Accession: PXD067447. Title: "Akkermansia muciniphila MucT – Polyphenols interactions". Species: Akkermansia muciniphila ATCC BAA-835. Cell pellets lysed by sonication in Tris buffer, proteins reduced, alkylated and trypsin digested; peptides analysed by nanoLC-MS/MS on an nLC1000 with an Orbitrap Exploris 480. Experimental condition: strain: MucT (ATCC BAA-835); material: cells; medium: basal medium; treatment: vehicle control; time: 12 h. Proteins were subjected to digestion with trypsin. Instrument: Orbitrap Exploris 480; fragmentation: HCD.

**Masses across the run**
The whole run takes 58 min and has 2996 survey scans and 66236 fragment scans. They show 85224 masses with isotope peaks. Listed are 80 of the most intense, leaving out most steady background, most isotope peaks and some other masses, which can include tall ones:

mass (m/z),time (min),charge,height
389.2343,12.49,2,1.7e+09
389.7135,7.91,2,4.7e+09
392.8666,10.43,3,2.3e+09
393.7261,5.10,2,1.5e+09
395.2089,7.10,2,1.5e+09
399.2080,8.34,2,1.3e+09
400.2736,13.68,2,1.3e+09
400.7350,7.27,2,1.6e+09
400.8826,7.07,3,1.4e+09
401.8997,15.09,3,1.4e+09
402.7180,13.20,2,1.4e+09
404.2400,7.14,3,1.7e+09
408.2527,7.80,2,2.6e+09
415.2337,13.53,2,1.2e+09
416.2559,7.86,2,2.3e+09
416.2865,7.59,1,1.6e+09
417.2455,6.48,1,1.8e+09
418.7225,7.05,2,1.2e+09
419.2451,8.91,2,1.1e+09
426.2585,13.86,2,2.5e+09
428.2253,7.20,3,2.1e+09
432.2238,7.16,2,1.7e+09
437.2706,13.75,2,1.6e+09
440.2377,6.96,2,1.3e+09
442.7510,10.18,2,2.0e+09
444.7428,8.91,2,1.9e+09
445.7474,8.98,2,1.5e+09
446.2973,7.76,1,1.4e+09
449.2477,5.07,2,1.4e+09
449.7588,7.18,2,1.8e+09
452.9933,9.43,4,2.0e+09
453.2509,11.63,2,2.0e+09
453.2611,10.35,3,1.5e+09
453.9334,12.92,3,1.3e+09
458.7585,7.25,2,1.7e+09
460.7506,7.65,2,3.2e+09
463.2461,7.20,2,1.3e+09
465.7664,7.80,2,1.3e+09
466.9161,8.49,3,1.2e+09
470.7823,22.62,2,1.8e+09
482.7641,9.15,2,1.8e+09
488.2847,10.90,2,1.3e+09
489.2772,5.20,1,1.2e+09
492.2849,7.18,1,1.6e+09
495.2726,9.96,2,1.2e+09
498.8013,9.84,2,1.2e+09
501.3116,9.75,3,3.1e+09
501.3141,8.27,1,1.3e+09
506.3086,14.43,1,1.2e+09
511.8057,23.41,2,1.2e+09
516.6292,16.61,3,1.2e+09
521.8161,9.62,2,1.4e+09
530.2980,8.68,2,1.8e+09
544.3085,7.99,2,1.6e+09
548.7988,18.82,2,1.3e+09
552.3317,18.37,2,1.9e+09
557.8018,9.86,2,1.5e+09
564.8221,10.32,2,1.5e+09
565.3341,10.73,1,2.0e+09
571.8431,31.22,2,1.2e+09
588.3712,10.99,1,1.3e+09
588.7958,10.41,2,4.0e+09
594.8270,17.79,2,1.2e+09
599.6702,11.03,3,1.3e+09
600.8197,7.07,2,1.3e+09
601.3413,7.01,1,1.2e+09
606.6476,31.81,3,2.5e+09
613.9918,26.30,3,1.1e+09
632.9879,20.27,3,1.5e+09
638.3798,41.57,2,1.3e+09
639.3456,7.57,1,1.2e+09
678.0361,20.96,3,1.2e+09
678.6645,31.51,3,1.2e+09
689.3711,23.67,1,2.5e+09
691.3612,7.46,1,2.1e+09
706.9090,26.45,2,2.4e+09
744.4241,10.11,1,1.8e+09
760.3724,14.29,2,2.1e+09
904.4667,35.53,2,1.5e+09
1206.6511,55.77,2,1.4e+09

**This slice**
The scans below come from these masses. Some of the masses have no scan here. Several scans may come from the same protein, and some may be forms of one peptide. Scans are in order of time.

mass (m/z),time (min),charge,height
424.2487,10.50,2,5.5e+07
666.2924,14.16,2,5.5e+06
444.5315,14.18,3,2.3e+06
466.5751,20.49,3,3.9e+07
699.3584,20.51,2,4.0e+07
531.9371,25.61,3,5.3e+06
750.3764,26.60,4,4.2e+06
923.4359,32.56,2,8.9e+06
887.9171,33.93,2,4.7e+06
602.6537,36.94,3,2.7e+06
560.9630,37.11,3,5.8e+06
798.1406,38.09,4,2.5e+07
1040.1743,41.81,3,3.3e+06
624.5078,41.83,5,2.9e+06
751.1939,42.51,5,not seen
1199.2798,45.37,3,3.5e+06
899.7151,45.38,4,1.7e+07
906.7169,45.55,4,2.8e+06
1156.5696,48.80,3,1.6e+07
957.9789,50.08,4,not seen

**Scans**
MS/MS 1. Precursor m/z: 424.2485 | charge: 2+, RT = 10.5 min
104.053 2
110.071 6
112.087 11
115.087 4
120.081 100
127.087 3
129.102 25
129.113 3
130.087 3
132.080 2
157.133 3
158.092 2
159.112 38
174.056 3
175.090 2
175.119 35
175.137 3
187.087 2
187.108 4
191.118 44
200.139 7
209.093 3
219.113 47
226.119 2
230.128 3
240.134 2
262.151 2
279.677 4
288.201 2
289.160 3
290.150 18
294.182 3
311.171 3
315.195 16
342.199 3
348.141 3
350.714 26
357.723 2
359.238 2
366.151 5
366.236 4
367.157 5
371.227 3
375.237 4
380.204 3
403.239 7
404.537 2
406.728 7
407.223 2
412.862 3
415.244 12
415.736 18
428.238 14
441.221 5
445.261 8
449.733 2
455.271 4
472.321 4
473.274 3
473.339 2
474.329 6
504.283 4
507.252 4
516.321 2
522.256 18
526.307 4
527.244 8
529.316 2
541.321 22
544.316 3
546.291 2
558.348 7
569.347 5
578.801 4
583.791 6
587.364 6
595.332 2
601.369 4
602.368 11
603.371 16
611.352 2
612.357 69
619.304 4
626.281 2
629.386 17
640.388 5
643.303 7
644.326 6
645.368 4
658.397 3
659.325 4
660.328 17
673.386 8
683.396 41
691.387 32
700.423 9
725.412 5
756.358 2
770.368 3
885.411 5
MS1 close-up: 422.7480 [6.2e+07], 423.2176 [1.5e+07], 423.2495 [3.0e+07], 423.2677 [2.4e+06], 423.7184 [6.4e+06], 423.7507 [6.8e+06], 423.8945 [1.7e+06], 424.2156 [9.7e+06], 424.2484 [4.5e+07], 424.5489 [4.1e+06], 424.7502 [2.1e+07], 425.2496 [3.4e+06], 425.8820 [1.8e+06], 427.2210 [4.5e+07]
Identified fragments:
175.12 y1 +R
445.26 y3 +NR
558.35 y4 +L
279.68 y4(2+)
629.39 y5 +A
315.20 y5(2+)
700.42 y6 +A
350.71 y6(2+)
219.11 b2 +FA
290.15 b3 +A
403.24 b4 +L
673.39 b6 +NR
158.09 y1-NH3
428.24 y3-NH3
541.32 y4-NH3
612.36 y5-NH3
683.40 y6-NH3
342.20 y6-NH3(2+)
191.12 a2
262.15 a3
375.24 a4
415.24 prec-H2O(2+)
415.74 prec-NH3(2+)
455.27 int ALNR
112.09 Imm-R-NH3
120.08 Imm-F
129.11 Imm-R
Potential peptides: {"FAALNRR": "secure, 99%"}
Protein: 3'-phosphate/5'-hydroxy nucleic acid ligase (Amuc_0909, B2UQK6)

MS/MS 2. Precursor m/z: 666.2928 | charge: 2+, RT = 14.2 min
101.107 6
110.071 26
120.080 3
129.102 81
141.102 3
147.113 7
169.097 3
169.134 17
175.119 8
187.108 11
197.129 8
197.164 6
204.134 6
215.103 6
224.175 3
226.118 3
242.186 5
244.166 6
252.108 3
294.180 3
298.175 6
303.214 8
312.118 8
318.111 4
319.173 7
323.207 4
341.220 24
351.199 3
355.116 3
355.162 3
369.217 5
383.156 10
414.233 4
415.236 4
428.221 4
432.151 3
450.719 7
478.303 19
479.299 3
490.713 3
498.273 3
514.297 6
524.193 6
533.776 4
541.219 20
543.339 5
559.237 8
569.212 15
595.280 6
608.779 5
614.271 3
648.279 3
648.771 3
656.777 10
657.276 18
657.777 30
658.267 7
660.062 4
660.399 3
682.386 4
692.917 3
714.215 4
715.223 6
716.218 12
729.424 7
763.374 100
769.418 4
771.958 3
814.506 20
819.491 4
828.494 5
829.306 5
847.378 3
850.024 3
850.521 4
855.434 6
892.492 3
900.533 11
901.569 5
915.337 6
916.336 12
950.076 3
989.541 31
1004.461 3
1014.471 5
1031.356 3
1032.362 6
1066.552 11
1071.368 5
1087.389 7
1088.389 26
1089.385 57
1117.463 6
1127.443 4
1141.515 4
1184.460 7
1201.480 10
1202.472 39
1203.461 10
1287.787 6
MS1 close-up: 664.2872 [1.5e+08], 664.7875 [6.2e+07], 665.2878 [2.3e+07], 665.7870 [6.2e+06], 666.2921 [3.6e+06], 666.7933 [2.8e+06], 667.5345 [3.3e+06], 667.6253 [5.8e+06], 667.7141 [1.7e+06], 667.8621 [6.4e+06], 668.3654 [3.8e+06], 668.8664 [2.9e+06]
Identified fragments:
175.12 y1 +R
319.17 y3 +GS
595.28 y5 +FE
763.37 y7 +PA
450.72 y8(2+) +H
1014.47 y9 +N
1117.46 y10 +C
559.24 y10(2+)
608.78 y11(2+) +V
215.10 b2 +DV
318.11 b3 +C
432.15 b4 +N
569.21 b5 +H
187.11 a2
541.22 a5
657.28 prec-H2O(2+)
657.78 prec-NH3(2+)
355.12 int CNH
110.07 Imm-H
120.08 Imm-F
Potential peptides: {"DVCNHPAFEGSR": "secure, 99%"}
Protein: 3'-phosphate/5'-hydroxy nucleic acid ligase (Amuc_0909, B2UQK6)

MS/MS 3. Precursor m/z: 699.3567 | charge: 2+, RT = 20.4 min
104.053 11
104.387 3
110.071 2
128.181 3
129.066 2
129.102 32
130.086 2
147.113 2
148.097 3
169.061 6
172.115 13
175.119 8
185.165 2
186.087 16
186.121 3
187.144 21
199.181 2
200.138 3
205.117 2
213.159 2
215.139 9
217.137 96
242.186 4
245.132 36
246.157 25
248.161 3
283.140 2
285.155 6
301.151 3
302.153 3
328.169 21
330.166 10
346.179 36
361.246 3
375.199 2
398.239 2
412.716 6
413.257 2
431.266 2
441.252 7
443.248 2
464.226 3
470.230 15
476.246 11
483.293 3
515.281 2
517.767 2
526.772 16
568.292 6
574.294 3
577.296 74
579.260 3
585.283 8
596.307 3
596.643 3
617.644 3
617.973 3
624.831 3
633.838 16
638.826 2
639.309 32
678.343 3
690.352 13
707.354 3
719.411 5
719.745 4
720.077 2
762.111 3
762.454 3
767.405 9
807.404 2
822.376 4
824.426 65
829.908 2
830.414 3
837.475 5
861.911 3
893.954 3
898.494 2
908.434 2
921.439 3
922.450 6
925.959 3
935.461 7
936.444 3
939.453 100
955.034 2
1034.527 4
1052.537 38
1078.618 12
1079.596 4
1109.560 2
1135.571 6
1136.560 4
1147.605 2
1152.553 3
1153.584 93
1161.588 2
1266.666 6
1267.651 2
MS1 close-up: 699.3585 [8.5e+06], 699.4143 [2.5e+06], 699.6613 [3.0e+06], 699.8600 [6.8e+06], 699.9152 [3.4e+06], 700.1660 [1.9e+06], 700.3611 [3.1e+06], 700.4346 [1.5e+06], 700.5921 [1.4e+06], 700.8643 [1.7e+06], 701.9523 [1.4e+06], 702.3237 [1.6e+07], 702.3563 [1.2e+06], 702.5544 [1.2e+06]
Identified fragments:
175.12 y1 +R
246.16 y2 +A
375.20 y3 +E
476.25 y4 +T
639.31 y5 +Y
767.41 y6 +K
824.43 y7 +G
412.72 y7(2+)
939.45 y8 +D
470.23 y8(2+)
1052.54 y9 +I
526.77 y9(2+)
1153.58 y10 +T
577.30 y10(2+)
1266.67 y11 +I
633.84 y11(2+)
245.13 b2 +MI
346.18 b3 +T
574.29 b5 +ID
1152.55 b10
807.40 y7-NH3
921.44 y8-H2O
1034.53 y9-H2O
517.77 y9-H2O(2+)
1135.57 y10-H2O
1136.56 y10-NH3
568.29 y10-H2O(2+)
624.83 y11-H2O(2+)
328.17 b3-H2O
441.25 b4-H2O
217.14 a2
690.35 prec-H2O(2+)
187.14 int IT-CO
215.14 int IT
301.15 int DGK
330.17 int TID
443.25 int ITID
104.05 Imm-M
Potential peptides: {"MITIDGKYTEAR": "secure, 99%"}
Protein: 3'-phosphate/5'-hydroxy nucleic acid ligase (Amuc_0909, B2UQK6)

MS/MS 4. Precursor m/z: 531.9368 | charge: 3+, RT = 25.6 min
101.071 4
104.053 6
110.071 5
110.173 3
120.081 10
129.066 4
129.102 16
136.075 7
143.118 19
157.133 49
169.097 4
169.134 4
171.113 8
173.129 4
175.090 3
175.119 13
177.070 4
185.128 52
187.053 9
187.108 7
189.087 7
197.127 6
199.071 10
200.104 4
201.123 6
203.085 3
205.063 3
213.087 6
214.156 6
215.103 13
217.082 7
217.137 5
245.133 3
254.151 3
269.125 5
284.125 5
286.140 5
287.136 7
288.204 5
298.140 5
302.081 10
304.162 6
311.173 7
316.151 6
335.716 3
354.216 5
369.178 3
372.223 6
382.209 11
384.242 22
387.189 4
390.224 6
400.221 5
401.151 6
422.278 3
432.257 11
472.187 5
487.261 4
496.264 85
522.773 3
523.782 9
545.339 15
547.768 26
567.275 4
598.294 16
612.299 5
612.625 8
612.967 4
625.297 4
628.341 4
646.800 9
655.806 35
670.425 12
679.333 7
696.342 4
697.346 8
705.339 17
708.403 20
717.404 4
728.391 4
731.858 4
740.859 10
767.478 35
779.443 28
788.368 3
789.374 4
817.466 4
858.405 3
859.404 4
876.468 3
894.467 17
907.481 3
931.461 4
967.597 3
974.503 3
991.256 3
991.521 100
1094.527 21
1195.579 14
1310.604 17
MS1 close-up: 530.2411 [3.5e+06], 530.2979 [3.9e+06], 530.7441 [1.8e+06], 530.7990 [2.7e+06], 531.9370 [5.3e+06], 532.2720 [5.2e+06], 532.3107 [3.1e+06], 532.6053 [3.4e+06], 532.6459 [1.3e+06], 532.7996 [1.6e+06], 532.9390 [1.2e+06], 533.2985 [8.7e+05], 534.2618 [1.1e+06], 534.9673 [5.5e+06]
Identified fragments:
175.12 y1 +R
304.16 y2 +E
432.26 y3 +K
545.34 y4 +L
708.40 y5 +Y
779.44 y6 +A
390.22 y6(2+)
894.47 y7 +D
991.52 y8 +P
496.26 y8(2+)
1094.53 y9 +C
547.77 y9(2+)
1195.58 y10 +T
598.29 y10(2+)
1310.60 y11 +D
655.81 y11(2+)
705.34 y12(2+) +V
740.86 y13(2+) +A
185.13 b2 +IA
287.14 y2-NH3
487.26 y8-H2O(2+)
646.80 y11-H2O(2+)
696.34 y12-H2O(2+)
731.86 y13-H2O(2+)
157.13 a2
143.12 int AV-CO
171.11 int AV
177.07 int TC-CO
187.05 int TC-H2O
187.11 int VD-CO
189.09 int DT-CO
199.07 int DT-H2O
205.06 int TC
213.09 int PD
215.10 int VD
217.08 int DT
284.13 int PDA
286.14 int AVD
298.14 int VDT-H2O
316.15 int VDT
387.19 int AVDT
136.08 Imm-Y
Potential peptides: {"IAVDTCPDAYLKER": "secure, 99%"}
Protein: 3'-phosphate/5'-hydroxy nucleic acid ligase (Amuc_0909, B2UQK6)

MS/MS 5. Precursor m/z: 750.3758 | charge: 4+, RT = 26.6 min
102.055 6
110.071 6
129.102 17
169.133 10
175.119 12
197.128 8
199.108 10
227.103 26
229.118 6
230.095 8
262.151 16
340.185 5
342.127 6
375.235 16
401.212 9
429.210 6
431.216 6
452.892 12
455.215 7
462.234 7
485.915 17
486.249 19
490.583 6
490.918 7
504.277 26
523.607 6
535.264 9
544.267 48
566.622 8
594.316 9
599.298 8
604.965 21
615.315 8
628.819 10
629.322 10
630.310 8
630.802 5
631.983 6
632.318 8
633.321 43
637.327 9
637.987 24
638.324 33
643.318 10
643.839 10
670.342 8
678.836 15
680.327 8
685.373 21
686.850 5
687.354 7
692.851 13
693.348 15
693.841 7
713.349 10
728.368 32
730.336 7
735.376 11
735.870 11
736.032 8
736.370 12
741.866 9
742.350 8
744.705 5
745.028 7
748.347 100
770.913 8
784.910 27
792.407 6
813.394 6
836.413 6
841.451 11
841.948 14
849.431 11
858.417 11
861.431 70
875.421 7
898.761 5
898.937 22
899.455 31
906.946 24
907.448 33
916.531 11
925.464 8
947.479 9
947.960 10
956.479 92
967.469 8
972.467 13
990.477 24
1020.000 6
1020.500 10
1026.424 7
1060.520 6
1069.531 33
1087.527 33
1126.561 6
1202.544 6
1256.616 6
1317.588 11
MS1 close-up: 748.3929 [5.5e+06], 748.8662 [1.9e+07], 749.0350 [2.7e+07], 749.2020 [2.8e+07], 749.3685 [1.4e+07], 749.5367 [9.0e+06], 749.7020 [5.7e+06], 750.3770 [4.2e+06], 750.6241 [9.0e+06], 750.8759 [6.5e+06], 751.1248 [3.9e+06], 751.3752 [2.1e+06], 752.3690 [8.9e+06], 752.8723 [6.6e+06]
Identified fragments:
175.12 y1 +R
262.15 y2 +S
375.24 y3 +I
504.28 y4 +E
633.32 y5 +E
748.35 y6 +D
861.43 y7 +L
431.22 y7(2+)
990.48 y8 +E
1087.53 y9 +P
544.27 y9(2+)
1202.54 y10 +D
1317.59 y11 +D
197.13 b2 +VP
836.41 b8
1020.50 b10 +PS
628.82 b12(2+) +VH
692.85 b13(2+) +Q
462.23 b13(3+)
728.37 b14(2+) +A
485.92 b14(3+)
784.91 b15(2+) +L
523.61 b15(3+)
841.45 b16(2+) +L
956.48 b18(2+) +DD
637.99 b18(3+)
670.34 b19(3+) +P
1069.53 b20(2+) +E
713.35 b20(3+)
875.42 b24(3+)
615.32 y5-H2O
730.34 y6-H2O
972.47 y8-H2O
535.26 y9-H2O(2+)
947.48 b18-H2O(2+)
947.96 b18-NH3(2+)
1060.52 b20-H2O(2+)
169.13 a2
199.11 int PE-CO
227.10 int PE
229.12 int LD
340.19 int PEL
342.13 int DPE
455.22 int DPEL
102.06 Imm-E
110.07 Imm-H
486.25 b14(3+)+i
629.32 b12(2+)+i
638.32 b18(3+)+i
693.35 b13(2+)+i
841.95 b16(2+)+i
Potential peptides: {"VPSGMHARPSVHQALLDDPELDEEISR": "secure, 99%"}
Protein: 3'-phosphate/5'-hydroxy nucleic acid ligase (Amuc_0909, B2UQK6)

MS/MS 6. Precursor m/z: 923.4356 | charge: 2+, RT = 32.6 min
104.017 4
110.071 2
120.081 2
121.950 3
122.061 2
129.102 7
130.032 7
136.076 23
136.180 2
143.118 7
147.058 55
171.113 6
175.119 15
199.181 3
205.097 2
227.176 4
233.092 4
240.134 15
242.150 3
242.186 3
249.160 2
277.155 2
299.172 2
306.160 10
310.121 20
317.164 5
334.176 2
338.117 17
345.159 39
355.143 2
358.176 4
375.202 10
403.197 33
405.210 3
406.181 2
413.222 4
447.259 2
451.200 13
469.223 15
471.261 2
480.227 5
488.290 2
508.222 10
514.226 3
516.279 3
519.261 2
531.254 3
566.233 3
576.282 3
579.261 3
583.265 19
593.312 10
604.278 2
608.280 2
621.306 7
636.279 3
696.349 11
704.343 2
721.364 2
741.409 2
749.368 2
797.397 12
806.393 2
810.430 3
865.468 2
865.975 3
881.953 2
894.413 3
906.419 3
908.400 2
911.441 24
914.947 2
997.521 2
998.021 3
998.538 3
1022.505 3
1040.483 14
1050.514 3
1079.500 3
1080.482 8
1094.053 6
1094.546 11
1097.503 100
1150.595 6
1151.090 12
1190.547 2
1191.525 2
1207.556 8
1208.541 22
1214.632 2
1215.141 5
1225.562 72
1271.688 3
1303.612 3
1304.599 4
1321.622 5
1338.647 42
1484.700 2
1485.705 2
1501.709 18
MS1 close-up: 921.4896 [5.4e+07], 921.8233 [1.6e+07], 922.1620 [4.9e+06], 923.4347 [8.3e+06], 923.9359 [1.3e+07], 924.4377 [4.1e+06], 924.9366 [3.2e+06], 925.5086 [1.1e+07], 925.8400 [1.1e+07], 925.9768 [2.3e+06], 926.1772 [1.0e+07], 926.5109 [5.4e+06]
Identified fragments:
175.12 y1 +R
306.16 y2 +M
469.22 y3 +Y
583.27 y4 +N
696.35 y5 +L
797.40 y6 +T
911.44 y7 +N
1040.48 y8 +E
1097.50 y9 +G
1225.56 y10 +Q
1338.65 y11 +L
1501.71 y12 +Y
171.11 b2 +GL
345.16 b3 +C(+71.04)
508.22 b4 +Y
621.31 b5 +L
749.37 b6 +Q
806.39 b7 +G
566.23 y4-NH3
894.41 y7-NH3
1079.50 y9-H2O
1080.48 y9-NH3
1207.56 y10-H2O
1208.54 y10-NH3
604.28 y10-H2O(2+)
1321.62 y11-NH3
143.12 a2
317.16 a3
480.23 a4
593.31 a5
242.15 int LQ
249.16 int YL-CO
277.16 int YL
299.17 int LQG
310.12 int C(+71.04)Y-CO
338.12 int C(+71.04)Y
405.21 int YLQ
451.20 int LC(+71.04)Y
579.26 int C(+71.04)YLQ
136.08 Imm-Y
Potential peptides: {"GLC(+71.04)YLQGENTLNYMR": "favoured, 75%"}
Protein: 3'-phosphate/5'-hydroxy nucleic acid ligase (Amuc_0909, B2UQK6), if the peptide is right

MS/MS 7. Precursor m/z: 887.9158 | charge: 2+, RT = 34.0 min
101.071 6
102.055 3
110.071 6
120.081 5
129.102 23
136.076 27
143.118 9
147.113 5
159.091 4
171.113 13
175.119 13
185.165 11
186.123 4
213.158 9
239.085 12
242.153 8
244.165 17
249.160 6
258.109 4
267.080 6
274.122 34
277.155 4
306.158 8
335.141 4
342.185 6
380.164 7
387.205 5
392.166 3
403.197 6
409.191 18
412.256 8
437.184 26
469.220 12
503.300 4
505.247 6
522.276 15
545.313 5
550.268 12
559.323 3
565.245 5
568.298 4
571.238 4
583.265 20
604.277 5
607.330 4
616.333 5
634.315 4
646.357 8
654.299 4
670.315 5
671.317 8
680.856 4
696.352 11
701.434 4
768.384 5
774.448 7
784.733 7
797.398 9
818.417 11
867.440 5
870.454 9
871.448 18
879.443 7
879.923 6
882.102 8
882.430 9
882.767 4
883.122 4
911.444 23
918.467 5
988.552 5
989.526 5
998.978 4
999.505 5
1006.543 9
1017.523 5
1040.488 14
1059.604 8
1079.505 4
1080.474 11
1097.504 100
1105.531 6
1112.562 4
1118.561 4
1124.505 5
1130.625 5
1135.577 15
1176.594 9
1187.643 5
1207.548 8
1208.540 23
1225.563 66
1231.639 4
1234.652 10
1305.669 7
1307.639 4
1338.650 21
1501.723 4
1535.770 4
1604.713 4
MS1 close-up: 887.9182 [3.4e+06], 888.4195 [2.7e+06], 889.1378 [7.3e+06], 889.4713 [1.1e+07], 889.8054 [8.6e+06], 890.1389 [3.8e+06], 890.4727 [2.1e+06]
Identified fragments:
175.12 y1 +R
306.16 y2 +M
469.22 y3 +Y
583.27 y4 +N
696.35 y5 +L
797.40 y6 +T
911.44 y7 +N
1040.49 y8 +E
1097.50 y9 +G
1225.56 y10 +Q
1338.65 y11 +L
1501.72 y12 +Y
1604.71 y13 +C
171.11 b2 +GL
274.12 b3 +C
437.18 b4 +Y
550.27 b5 +L
1079.51 y9-H2O
1080.47 y9-NH3
1207.55 y10-H2O
1208.54 y10-NH3
604.28 y10-H2O(2+)
143.12 a2
409.19 a4
522.28 a5
239.09 int CY-CO
249.16 int YL-CO
267.08 int CY
277.16 int YL
380.16 int LCY
101.07 Imm-Q
102.06 Imm-E
136.08 Imm-Y
Potential peptides: {"GLCYLQGENTLNYMR": "secure, 99%"}
Protein: 3'-phosphate/5'-hydroxy nucleic acid ligase (Amuc_0909, B2UQK6)

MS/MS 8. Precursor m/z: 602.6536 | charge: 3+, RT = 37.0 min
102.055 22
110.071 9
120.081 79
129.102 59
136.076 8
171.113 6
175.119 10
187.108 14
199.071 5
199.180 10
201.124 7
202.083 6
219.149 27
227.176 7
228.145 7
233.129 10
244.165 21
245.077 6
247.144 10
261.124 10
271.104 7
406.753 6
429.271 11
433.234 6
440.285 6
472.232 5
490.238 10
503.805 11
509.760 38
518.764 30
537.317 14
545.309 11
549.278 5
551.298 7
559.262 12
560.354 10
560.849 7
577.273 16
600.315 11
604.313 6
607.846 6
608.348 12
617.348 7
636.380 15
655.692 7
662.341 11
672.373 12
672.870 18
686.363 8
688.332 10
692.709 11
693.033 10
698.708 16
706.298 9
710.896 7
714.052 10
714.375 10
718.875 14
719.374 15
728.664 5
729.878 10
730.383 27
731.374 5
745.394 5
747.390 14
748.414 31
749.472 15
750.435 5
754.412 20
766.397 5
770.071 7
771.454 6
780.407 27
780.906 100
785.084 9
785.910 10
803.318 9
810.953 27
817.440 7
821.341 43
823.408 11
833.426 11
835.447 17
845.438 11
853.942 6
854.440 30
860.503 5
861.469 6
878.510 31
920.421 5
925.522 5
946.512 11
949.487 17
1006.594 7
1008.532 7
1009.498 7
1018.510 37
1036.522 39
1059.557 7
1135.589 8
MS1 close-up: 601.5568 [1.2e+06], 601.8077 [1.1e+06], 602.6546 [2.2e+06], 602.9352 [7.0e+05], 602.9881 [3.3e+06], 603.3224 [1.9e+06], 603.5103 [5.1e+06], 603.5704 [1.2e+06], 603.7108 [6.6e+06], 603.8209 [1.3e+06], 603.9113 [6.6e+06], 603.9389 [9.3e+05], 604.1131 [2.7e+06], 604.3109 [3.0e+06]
Identified fragments:
175.12 y1 +R
429.27 y7(2+)
551.30 y9(2+) +ED
607.85 y10(2+) +L
672.37 y11(2+) +E
729.88 y12(2+) +D
780.41 y13(2+) +T
853.94 y14(2+) +F
247.14 b2 +VF
845.44 y14-NH3(2+)
219.15 a2
102.06 Imm-E
120.08 Imm-F
672.87 y11(2+)+i
Potential peptides: {"VFTDELEDLARTQIR": "probable, 90%"}
Protein: 3'-phosphate/5'-hydroxy nucleic acid ligase (Amuc_0909, B2UQK6)

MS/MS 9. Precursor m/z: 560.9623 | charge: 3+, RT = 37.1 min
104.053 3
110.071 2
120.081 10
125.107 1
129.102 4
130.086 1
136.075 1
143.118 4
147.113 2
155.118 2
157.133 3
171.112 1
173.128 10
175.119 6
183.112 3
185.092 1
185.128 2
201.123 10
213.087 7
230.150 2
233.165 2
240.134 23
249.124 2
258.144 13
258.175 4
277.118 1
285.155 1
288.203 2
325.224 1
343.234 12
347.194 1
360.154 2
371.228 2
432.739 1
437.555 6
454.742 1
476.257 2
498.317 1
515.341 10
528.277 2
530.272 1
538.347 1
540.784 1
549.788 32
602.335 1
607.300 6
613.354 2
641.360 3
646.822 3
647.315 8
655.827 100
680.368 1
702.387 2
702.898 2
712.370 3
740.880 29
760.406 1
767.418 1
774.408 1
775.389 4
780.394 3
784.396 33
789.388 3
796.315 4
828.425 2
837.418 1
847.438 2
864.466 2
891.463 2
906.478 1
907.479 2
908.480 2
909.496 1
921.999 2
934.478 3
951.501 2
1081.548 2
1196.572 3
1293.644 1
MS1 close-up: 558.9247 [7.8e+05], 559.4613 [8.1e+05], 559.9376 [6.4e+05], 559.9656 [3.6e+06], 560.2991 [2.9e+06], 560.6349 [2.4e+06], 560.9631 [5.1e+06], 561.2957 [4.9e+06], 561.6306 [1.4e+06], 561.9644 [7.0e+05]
Identified fragments:
175.12 y1 +R
288.20 y2 +L
515.34 y4 +AR
258.18 y4(2+)
864.47 y7 +SFD
432.74 y7(2+)
951.50 y8 +S
476.26 y8(2+)
549.79 y9(2+) +F
607.30 y10(2+) +D
655.83 y11(2+) +P
712.37 y12(2+) +L
740.88 y13(2+) +G
784.40 y14(2+) +S
201.12 b2 +LS
258.14 b3 +G
371.23 b4 +L
498.32 y4-NH3
760.41 y6-NH3
847.44 y7-NH3
934.48 y8-NH3
1081.55 y9-NH3
540.78 y9-H2O(2+)
1196.57 y10-NH3
646.82 y11-H2O(2+)
647.32 y11-NH3(2+)
775.39 y14-H2O(2+)
183.11 b2-H2O
240.13 b3-H2O
173.13 a2
230.15 a3
343.23 a4
143.12 int GL-CO
171.11 int GL
185.09 int PD-CO
213.09 int PD
360.15 int PDF
120.08 Imm-F
Potential peptides: {"LSGLPDFSSFDARLR": "secure, 99%"}
Protein: 3'-phosphate/5'-hydroxy nucleic acid ligase (Amuc_0909, B2UQK6)

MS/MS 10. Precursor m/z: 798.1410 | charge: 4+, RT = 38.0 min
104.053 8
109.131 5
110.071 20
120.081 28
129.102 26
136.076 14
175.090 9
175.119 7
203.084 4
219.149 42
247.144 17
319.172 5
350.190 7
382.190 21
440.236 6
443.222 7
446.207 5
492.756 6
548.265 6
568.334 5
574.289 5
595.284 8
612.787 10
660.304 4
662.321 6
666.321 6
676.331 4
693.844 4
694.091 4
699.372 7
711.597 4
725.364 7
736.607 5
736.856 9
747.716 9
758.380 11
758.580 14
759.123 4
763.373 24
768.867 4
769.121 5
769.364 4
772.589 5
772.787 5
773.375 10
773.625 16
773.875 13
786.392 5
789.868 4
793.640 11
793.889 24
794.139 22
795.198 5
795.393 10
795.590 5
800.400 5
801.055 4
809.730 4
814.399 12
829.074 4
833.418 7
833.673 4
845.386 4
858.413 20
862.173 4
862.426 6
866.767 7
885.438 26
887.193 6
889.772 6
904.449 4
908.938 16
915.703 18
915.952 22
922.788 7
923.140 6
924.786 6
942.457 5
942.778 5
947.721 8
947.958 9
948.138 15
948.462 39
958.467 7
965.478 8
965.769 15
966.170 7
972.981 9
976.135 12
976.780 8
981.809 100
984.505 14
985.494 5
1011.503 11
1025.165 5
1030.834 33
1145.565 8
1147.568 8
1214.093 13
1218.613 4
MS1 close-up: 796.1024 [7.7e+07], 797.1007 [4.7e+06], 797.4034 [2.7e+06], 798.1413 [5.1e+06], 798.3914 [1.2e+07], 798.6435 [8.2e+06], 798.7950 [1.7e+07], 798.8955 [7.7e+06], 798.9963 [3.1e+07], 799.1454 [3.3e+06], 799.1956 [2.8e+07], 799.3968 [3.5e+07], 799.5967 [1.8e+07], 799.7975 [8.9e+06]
Identified fragments:
175.12 y1 +R
319.17 y3 +GS
595.28 y5 +FE
666.32 y6 +A
763.37 y7 +P
382.19 y7(2+)
747.72 y19(3+)
829.07 y21(3+) +ED
866.77 y22(3+) +L
981.81 y25(3+) +TDE
736.61 y25(4+)
1030.83 y26(3+) +F
773.38 y26(4+)
247.14 b2 +VF
1145.57 b19(2+)
1214.09 b20(2+) +H
809.73 b20(3+)
219.15 a2
793.64 prec-H2O(4+)
793.89 prec-NH3(4+)
110.07 Imm-H
120.08 Imm-F
736.86 y25(4+)+i
773.63 y26(4+)+i
773.88 y26(4+)+2i
794.14 prec-NH3(4+)+i
Potential peptides: {"VFTDELEDLARTQIRDVC(+71.04)NHPAFEGSR": "outside chance, 25%"}
Protein: 3'-phosphate/5'-hydroxy nucleic acid ligase (Amuc_0909, B2UQK6), if the peptide is right

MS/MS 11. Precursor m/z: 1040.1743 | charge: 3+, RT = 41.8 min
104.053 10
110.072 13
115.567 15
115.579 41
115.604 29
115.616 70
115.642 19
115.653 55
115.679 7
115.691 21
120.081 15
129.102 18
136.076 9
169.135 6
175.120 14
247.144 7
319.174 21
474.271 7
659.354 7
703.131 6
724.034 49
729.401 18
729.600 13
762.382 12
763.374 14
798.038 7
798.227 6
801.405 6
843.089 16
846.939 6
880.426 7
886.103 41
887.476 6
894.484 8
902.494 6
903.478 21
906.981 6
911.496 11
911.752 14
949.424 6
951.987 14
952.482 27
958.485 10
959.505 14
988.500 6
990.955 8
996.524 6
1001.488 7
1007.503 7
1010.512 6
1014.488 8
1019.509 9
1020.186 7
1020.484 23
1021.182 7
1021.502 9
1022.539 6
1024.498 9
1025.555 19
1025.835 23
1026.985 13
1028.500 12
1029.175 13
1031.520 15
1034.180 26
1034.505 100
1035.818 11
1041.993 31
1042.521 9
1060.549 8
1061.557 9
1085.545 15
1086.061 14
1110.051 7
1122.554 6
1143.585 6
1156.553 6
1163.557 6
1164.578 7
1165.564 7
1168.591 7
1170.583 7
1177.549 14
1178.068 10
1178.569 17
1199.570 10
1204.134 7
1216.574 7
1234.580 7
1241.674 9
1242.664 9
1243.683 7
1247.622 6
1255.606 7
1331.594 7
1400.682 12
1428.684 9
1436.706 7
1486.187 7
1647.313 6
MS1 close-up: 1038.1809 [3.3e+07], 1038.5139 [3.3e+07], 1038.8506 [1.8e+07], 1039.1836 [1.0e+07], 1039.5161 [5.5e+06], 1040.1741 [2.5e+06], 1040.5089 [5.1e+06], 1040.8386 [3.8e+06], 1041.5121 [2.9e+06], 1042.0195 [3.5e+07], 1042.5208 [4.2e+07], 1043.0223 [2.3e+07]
Relative to scan 8, the neutral mass is about 1312.56 Da heavier. The peaks in common include that scan's b2 and y1. Shifted by that mass, divided by the ion's charge: scan 8's y7(2+) to 1085.55 (y19(2+) here), y13(2+) to 1436.71 (y25(2+) here).
Identified fragments:
175.12 y1 +R
319.17 y3 +GS
763.37 y7
1014.49 y9 +NH
1216.57 y11 +VC
1331.59 y12 +D
1085.55 y19(2+)
1436.71 y25(2+)
247.14 b2 +VF
949.42 b8
894.48 b15(2+)
951.99 b16(2+) +D
1110.05 b19(2+) +VCN
1178.57 b20(2+) +H
1400.68 b24(2+)
1020.48 y18-NH3(2+)
1255.61 y22-NH3(2+)
1034.18 prec-H2O(3+)
1034.51 prec-NH3(3+)
110.07 Imm-H
120.08 Imm-F
952.48 b16(2+)+i
Potential peptides: {"VFTDELEDLARTQIRDVCNHPAFEGSR": "probable, 90%"}
Protein: 3'-phosphate/5'-hydroxy nucleic acid ligase (Amuc_0909, B2UQK6)

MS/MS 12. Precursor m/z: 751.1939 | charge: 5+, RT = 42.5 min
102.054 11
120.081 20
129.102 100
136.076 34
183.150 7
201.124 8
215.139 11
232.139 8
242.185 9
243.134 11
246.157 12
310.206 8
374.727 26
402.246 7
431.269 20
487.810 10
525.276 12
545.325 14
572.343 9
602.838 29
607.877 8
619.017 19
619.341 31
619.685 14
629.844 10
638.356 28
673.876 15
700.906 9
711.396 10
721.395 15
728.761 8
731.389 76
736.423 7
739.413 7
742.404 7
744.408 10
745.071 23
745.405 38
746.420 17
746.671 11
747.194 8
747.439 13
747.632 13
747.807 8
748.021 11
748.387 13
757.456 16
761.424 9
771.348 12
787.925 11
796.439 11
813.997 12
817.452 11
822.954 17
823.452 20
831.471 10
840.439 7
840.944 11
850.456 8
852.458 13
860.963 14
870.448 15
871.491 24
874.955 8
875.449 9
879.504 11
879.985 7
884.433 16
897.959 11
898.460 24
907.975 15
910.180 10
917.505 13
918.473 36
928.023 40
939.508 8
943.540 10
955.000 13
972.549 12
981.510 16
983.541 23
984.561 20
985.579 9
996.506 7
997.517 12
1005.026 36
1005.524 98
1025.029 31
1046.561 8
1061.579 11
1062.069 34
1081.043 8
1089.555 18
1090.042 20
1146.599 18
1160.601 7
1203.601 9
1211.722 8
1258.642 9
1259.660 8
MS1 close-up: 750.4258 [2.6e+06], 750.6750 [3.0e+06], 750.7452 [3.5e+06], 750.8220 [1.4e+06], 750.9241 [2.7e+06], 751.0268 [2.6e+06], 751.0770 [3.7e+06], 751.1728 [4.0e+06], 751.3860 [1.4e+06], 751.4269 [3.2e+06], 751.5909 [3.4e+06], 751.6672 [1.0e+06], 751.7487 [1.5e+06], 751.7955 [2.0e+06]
Identified fragments:
972.55 y8
850.46 y14(2+)
907.98 y15(2+) +D
981.51 y16(2+) +F
1025.03 y17(2+) +S
1089.56 y18(2+) +E
1203.60 y20(2+) +DL
310.21 b5(2+)
374.73 b6(2+) +E
431.27 b7(2+) +L
487.81 b8(2+) +L
545.33 b9(2+) +D
602.84 b10(2+) +D
638.36 b11(2+) +A
673.88 b12(2+) +A
731.39 b13(2+) +D
787.93 b14(2+) +L
852.46 b15(2+) +E
129.10 y1-H2O
120.08 b2-NH3(2+)
629.84 b11-NH3(2+)
102.05 Imm-E
136.08 Imm-Y
Potential peptides: {"RVILHELLDDAADLESFDTVHNYIAEDQIIRK": "probable, 90%"}
Protein: 3'-phosphate/5'-hydroxy nucleic acid ligase (Amuc_0909, B2UQK6)

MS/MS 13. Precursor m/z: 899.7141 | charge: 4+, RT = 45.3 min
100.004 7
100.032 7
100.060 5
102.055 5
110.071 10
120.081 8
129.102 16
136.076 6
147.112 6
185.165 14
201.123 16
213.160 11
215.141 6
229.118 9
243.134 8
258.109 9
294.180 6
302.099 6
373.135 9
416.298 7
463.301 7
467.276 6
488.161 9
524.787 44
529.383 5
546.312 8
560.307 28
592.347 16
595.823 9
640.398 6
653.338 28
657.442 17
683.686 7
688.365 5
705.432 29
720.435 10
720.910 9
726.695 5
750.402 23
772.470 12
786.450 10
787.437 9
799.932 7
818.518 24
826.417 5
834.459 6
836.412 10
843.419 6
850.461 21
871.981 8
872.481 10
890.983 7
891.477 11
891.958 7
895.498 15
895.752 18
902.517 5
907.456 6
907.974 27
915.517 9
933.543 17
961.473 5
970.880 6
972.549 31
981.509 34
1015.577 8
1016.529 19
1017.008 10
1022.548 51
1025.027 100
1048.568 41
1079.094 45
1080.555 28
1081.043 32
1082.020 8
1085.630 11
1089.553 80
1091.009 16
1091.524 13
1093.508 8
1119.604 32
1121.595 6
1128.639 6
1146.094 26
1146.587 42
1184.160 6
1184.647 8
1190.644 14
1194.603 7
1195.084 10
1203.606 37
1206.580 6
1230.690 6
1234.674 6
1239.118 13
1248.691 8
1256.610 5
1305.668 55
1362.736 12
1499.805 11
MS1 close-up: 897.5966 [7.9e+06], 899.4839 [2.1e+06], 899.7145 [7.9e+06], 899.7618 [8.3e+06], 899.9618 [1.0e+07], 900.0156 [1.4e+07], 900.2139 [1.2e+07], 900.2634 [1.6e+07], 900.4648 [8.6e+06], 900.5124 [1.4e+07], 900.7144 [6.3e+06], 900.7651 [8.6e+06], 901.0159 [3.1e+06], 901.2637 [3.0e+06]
Compared with scan 12, the neutral mass is about 156.11 Da lighter. Shared peaks include that scan's y8, y14(2+), y15(2+), y16(2+), y17(2+), y18(2+) and y20(2+). Shifted by that mass, divided by the ion's charge: scan 12's b9(2+) to 467.28 (b8(2+) here), b10(2+) to 524.79 (b9(2+) here), b11(2+) to 560.31 (b10(2+) here), b12(2+) to 595.82 (b11(2+) here), b13(2+) to 653.34 (b12(2+) here).
Identified fragments:
147.11 y1 +K
416.30 y3 +IR
529.38 y4 +I
657.44 y5 +Q
772.47 y6 +D
972.55 y8 +AE
1085.63 y9 +I
1248.69 y10 +Y
1362.74 y11 +N
1499.81 y12 +H
750.40 y12(2+)
799.93 y13(2+) +V
850.46 y14(2+) +T
907.97 y15(2+) +D
981.51 y16(2+) +F
1025.03 y17(2+) +S
683.69 y17(3+)
1089.55 y18(2+) +E
726.70 y18(3+)
1146.09 y19(2+) +L
1203.61 y20(2+) +D
1239.12 y21(2+) +A
826.42 y21(3+)
213.16 b2 +VI
463.30 b4 +LH
592.35 b5 +E
705.43 b6 +L
818.52 b7 +L
933.54 b8 +D
467.28 b8(2+)
1048.57 b9 +D
524.79 b9(2+)
1119.60 b10 +A
560.31 b10(2+)
1190.64 b11 +A
595.82 b11(2+)
1305.67 b12 +D
653.34 b12(2+)
129.10 y1-H2O
1230.69 y10-H2O
1081.04 y18-NH3(2+)
1194.60 y20-H2O(2+)
1195.08 y20-NH3(2+)
185.17 a2
201.12 int TV
215.14 int EL-CO
229.12 int LD
243.13 int EL
258.11 int DAA
302.10 int DDA
373.14 int EDQ
102.06 Imm-E
110.07 Imm-H
120.08 Imm-F
136.08 Imm-Y
1146.59 y19(2+)+i
Potential peptides: {"VILHELLDDAADLESFDTVHNYIAEDQIIRK": "secure, 99%"}
Protein: 3'-phosphate/5'-hydroxy nucleic acid ligase (Amuc_0909, B2UQK6)

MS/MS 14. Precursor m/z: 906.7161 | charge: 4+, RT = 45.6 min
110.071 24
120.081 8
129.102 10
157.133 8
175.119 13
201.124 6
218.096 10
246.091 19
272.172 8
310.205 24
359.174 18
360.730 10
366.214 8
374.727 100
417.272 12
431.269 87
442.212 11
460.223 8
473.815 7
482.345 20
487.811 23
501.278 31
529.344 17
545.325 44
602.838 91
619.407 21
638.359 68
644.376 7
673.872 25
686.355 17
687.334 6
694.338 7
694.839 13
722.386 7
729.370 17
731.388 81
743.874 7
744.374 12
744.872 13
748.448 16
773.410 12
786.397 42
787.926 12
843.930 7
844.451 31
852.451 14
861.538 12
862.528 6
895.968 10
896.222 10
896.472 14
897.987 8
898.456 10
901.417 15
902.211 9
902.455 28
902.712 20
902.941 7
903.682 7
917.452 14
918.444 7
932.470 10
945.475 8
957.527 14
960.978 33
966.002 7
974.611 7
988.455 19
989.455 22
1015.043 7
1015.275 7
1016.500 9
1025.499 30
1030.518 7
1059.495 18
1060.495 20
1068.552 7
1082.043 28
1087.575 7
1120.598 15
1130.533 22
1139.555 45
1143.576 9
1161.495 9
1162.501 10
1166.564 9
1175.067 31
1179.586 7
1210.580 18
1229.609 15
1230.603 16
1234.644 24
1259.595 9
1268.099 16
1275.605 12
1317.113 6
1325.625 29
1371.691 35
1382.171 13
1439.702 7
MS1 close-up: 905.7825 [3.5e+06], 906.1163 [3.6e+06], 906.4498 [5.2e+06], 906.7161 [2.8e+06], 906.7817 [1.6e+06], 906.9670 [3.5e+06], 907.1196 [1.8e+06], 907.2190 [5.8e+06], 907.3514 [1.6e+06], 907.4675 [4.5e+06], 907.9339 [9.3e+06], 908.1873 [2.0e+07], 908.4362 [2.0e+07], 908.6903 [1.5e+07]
Against scan 12, this peptide measures about 128.10 Da lighter. Shared peaks include that scan's b8(2+), b9(2+), b10(2+), b11(2+), b12(2+), b13(2+), b14(2+) and b15(2+). Moved by the same mass, divided by the ion's charge: that scan's y8 to 844.45 (y7 here), y15(2+) to 843.93 (y14(2+) here), y16(2+) to 917.45 (y15(2+) here), y17(2+) to 960.98 (y16(2+) here), y18(2+) to 1025.50 (y17(2+) here).
Identified fragments:
175.12 y1 +R
529.34 y4 +QII
644.38 y5 +D
773.41 y6 +E
844.45 y7 +A
957.53 y8 +I
1120.60 y9 +Y
1234.64 y10 +N
1371.69 y11 +H
686.36 y11(2+)
843.93 y14(2+) +DTV
917.45 y15(2+) +F
960.98 y16(2+) +S
1025.50 y17(2+) +E
1082.04 y18(2+) +L
1139.56 y19(2+) +D
1175.07 y20(2+) +A
1210.58 y21(2+) +A
1268.10 y22(2+) +D
1325.63 y23(2+) +D
1382.17 y24(2+) +L
482.35 b4
619.41 b5 +H
310.21 b5(2+)
748.45 b6 +E
374.73 b6(2+)
861.54 b7 +L
431.27 b7(2+)
974.61 b8 +L
487.81 b8(2+)
545.33 b9(2+) +D
602.84 b10(2+) +D
638.36 b11(2+) +A
673.87 b12(2+) +A
731.39 b13(2+) +D
787.93 b14(2+) +L
852.45 b15(2+) +E
895.97 b16(2+) +S
1016.50 y17-H2O(2+)
1130.53 y19-H2O(2+)
1166.56 y20-NH3(2+)
1259.60 y22-NH3(2+)
1317.11 y23-NH3(2+)
120.08 b2-NH3(2+)
366.21 b6-NH3(2+)
722.39 b13-H2O(2+)
1068.55 b19-H2O(2+)
902.21 prec-H2O(4+)
902.46 prec-NH3(4+)
201.12 int TV
110.07 Imm-H
896.47 b16(2+)+i
902.71 prec-NH3(4+)+i
Potential peptides: {"RVILHELLDDAADLESFDTVHNYIAEDQIIR": "secure, 99%"}
Protein: 3'-phosphate/5'-hydroxy nucleic acid ligase (Amuc_0909, B2UQK6)
Probable co-eluting peptide: NMITGAAQMDGAILVVAASDGPMPQTR, charge 3, m/z 905.78; its peaks: b2 246.09, b3 359.17, b4 460.22, y4 501.28, y6 729.37, y7 786.40, y8 901.42, y9 988.46, y10 1059.50, b12 1161.50

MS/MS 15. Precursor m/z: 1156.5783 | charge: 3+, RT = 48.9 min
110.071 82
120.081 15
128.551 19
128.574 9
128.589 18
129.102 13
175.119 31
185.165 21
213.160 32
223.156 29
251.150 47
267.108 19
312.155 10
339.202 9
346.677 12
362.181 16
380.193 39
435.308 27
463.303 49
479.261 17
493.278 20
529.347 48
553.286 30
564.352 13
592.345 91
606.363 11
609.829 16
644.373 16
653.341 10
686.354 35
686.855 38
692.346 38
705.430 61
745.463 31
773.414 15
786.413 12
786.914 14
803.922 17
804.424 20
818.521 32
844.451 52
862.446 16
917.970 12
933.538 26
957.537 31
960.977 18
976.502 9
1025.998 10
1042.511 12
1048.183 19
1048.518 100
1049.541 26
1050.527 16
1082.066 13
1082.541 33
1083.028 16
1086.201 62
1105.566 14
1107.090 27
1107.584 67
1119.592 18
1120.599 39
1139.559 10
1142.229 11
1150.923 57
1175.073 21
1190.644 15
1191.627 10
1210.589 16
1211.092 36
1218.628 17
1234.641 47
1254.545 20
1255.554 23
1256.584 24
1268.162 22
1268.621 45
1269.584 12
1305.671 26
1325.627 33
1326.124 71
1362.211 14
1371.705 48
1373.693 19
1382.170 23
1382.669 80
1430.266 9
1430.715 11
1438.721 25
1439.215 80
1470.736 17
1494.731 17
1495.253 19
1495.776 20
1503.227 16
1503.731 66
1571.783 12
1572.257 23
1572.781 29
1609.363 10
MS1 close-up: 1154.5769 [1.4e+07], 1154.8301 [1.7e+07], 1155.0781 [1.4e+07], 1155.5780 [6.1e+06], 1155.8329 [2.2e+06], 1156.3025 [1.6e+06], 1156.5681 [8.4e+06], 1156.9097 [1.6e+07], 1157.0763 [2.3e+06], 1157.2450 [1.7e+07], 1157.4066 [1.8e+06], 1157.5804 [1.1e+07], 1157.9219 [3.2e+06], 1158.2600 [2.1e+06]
Compared with scan 13, the neutral mass is about 128.11 Da lighter. The peaks in common include that scan's b4, b5, b6, b7, b8, b11, b12 and b12(2+). Shifted by that mass: that scan's y8 to 844.45 (y7 here), y9 to 957.54 (y8 here), y10 to 1120.60 (y9 here), y11 to 1234.64 (y10 here), y12 to 1371.71 (y11 here).
Identified fragments:
175.12 y1 +R
529.35 y4 +QII
644.37 y5 +D
773.41 y6 +E
844.45 y7 +A
957.54 y8 +I
1120.60 y9 +Y
1234.64 y10 +N
1371.71 y11 +H
686.35 y11(2+)
786.41 y13(2+) +TV
960.98 y16(2+) +SFD
1139.56 y19(2+) +DLE
1175.07 y20(2+) +A
1210.59 y21(2+) +A
1325.63 y23(2+) +DD
1382.17 y24(2+) +L
1503.23 y26(2+) +EL
213.16 b2 +VI
463.30 b4 +LH
592.35 b5 +E
705.43 b6 +L
818.52 b7 +L
933.54 b8 +D
1190.64 b11 +DAA
1305.67 b12 +D
653.34 b12(2+)
185.17 a2
435.31 a4
564.35 a5
362.18 int LHE-H2O
380.19 int LHE
493.28 int ILHE
110.07 Imm-H
120.08 Imm-F
686.86 y11(2+)+i
786.91 y13(2+)+i
1211.09 y21(2+)+i
1326.12 y23(2+)+i
Potential peptides: {"VILHELLDDAADLESFDTVHNYIAEDQIIR": "probable, 90%"}
Protein: 3'-phosphate/5'-hydroxy nucleic acid ligase (Amuc_0909, B2UQK6)

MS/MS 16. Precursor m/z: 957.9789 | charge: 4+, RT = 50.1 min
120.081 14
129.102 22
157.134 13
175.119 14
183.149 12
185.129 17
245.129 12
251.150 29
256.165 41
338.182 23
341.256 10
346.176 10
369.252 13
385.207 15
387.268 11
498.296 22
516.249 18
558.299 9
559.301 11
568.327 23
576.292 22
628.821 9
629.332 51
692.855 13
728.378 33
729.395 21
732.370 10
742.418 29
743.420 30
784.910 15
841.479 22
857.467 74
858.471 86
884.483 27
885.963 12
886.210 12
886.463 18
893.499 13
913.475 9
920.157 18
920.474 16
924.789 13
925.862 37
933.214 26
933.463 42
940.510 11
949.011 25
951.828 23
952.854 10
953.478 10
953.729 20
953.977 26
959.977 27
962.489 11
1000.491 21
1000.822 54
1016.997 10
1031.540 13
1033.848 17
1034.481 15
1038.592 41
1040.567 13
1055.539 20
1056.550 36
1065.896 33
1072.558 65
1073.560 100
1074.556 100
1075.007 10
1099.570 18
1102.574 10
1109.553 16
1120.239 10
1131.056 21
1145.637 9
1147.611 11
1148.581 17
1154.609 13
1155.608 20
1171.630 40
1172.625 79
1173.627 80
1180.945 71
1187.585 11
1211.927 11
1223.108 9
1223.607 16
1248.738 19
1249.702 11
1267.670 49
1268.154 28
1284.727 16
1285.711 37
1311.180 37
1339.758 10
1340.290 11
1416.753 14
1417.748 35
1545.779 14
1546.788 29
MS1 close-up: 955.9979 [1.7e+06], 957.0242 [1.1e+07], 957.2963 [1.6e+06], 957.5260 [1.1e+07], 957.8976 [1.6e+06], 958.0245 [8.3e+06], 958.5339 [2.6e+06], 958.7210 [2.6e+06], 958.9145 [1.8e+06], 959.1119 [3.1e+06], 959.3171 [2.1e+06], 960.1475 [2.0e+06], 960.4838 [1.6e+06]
Against scan 5, this peptide measures about 830.41 Da heavier. Shared peaks include scan 5's b12(2+), b13(2+), b14(2+), b15(2+) and y1.
Identified fragments:
175.12 y1 +R
387.27 y3 +VL
732.37 y12(2+)
1017.00 y17(2+)
1131.06 y19(2+) +LD
1187.59 y20(2+) +L
1223.11 y21(2+) +A
933.21 y33(4+)
933.46 b9
628.82 b12(2+) +SVH
692.86 b13(2+) +Q
728.38 b14(2+) +A
784.91 b15(2+) +L
1074.56 y9-H2O
256.17 a3
953.48 prec-H2O(4+)
953.73 prec-NH3(4+)
953.98 prec-NH3(4+)+i
1223.61 y21(2+)+i
Potential peptides: {"VPSGMHARPSVHQALLDDPELDEEISRICMDVLR": "probable, 90%"}
Protein: 3'-phosphate/5'-hydroxy nucleic acid ligase (Amuc_0909, B2UQK6)
Probable co-eluting peptide: ALAIEMLVNTPAIANCIR, charge 2, m/z 957.02; its peaks: b2 185.13, b4 369.25, b5 498.30, y5 576.29, b6 629.33, b7 742.42, y8 857.47, y10 1072.56, y11 1171.63

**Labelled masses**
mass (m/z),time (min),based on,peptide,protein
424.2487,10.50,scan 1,FAALNRR,3'-phosphate/5'-hydroxy nucleic acid ligase (B2UQK6)
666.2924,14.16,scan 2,DVCNHPAFEGSR,3'-phosphate/5'-hydroxy nucleic acid ligase (B2UQK6)
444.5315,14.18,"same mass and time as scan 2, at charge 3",DVCNHPAFEGSR,3'-phosphate/5'-hydroxy nucleic acid ligase (B2UQK6)
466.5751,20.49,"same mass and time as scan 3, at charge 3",MITIDGKYTEAR,3'-phosphate/5'-hydroxy nucleic acid ligase (B2UQK6)
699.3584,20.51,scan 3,MITIDGKYTEAR,3'-phosphate/5'-hydroxy nucleic acid ligase (B2UQK6)
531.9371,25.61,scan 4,IAVDTCPDAYLKER,3'-phosphate/5'-hydroxy nucleic acid ligase (B2UQK6)
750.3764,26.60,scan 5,VPSGMHARPSVHQALLDDPELDEEISR,3'-phosphate/5'-hydroxy nucleic acid ligase (B2UQK6)
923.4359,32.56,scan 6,GLC(+71.04)YLQGENTLNYMR (uncertain),"3'-phosphate/5'-hydroxy nucleic acid ligase (B2UQK6), if the peptide is right"
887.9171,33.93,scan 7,GLCYLQGENTLNYMR,3'-phosphate/5'-hydroxy nucleic acid ligase (B2UQK6)
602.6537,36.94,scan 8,VFTDELEDLARTQIR,3'-phosphate/5'-hydroxy nucleic acid ligase (B2UQK6)
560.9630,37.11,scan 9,LSGLPDFSSFDARLR,3'-phosphate/5'-hydroxy nucleic acid ligase (B2UQK6)
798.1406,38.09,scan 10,VFTDELEDLARTQIRDVC(+71.04)NHPAFEGSR (only a guess),"3'-phosphate/5'-hydroxy nucleic acid ligase (B2UQK6), if the peptide is right"
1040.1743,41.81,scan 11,VFTDELEDLARTQIRDVCNHPAFEGSR,3'-phosphate/5'-hydroxy nucleic acid ligase (B2UQK6)
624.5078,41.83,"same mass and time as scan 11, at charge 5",VFTDELEDLARTQIRDVCNHPAFEGSR,3'-phosphate/5'-hydroxy nucleic acid ligase (B2UQK6)
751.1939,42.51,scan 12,RVILHELLDDAADLESFDTVHNYIAEDQIIRK,3'-phosphate/5'-hydroxy nucleic acid ligase (B2UQK6)
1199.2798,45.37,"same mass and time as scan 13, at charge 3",VILHELLDDAADLESFDTVHNYIAEDQIIRK,3'-phosphate/5'-hydroxy nucleic acid ligase (B2UQK6)
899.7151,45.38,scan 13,VILHELLDDAADLESFDTVHNYIAEDQIIRK,3'-phosphate/5'-hydroxy nucleic acid ligase (B2UQK6)
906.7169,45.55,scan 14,RVILHELLDDAADLESFDTVHNYIAEDQIIR,3'-phosphate/5'-hydroxy nucleic acid ligase (B2UQK6)
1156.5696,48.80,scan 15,VILHELLDDAADLESFDTVHNYIAEDQIIR,3'-phosphate/5'-hydroxy nucleic acid ligase (B2UQK6)
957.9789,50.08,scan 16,VPSGMHARPSVHQALLDDPELDEEISRICMDVLR,3'-phosphate/5'-hydroxy nucleic acid ligase (B2UQK6)

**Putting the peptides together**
- Scans 1, 2, 3, 4, 5, 7, 8, 9, 11, 12, 13, 14, 15 and 16: 14 peptides of 3'-phosphate/5'-hydroxy nucleic acid ligase (Amuc_0909, B2UQK6). These scans cover residues 1-39, 83-97, 100-133, 184-197, 200-214 and 222-259 of its 371 residues. Scans 6 and 10 may belong here too.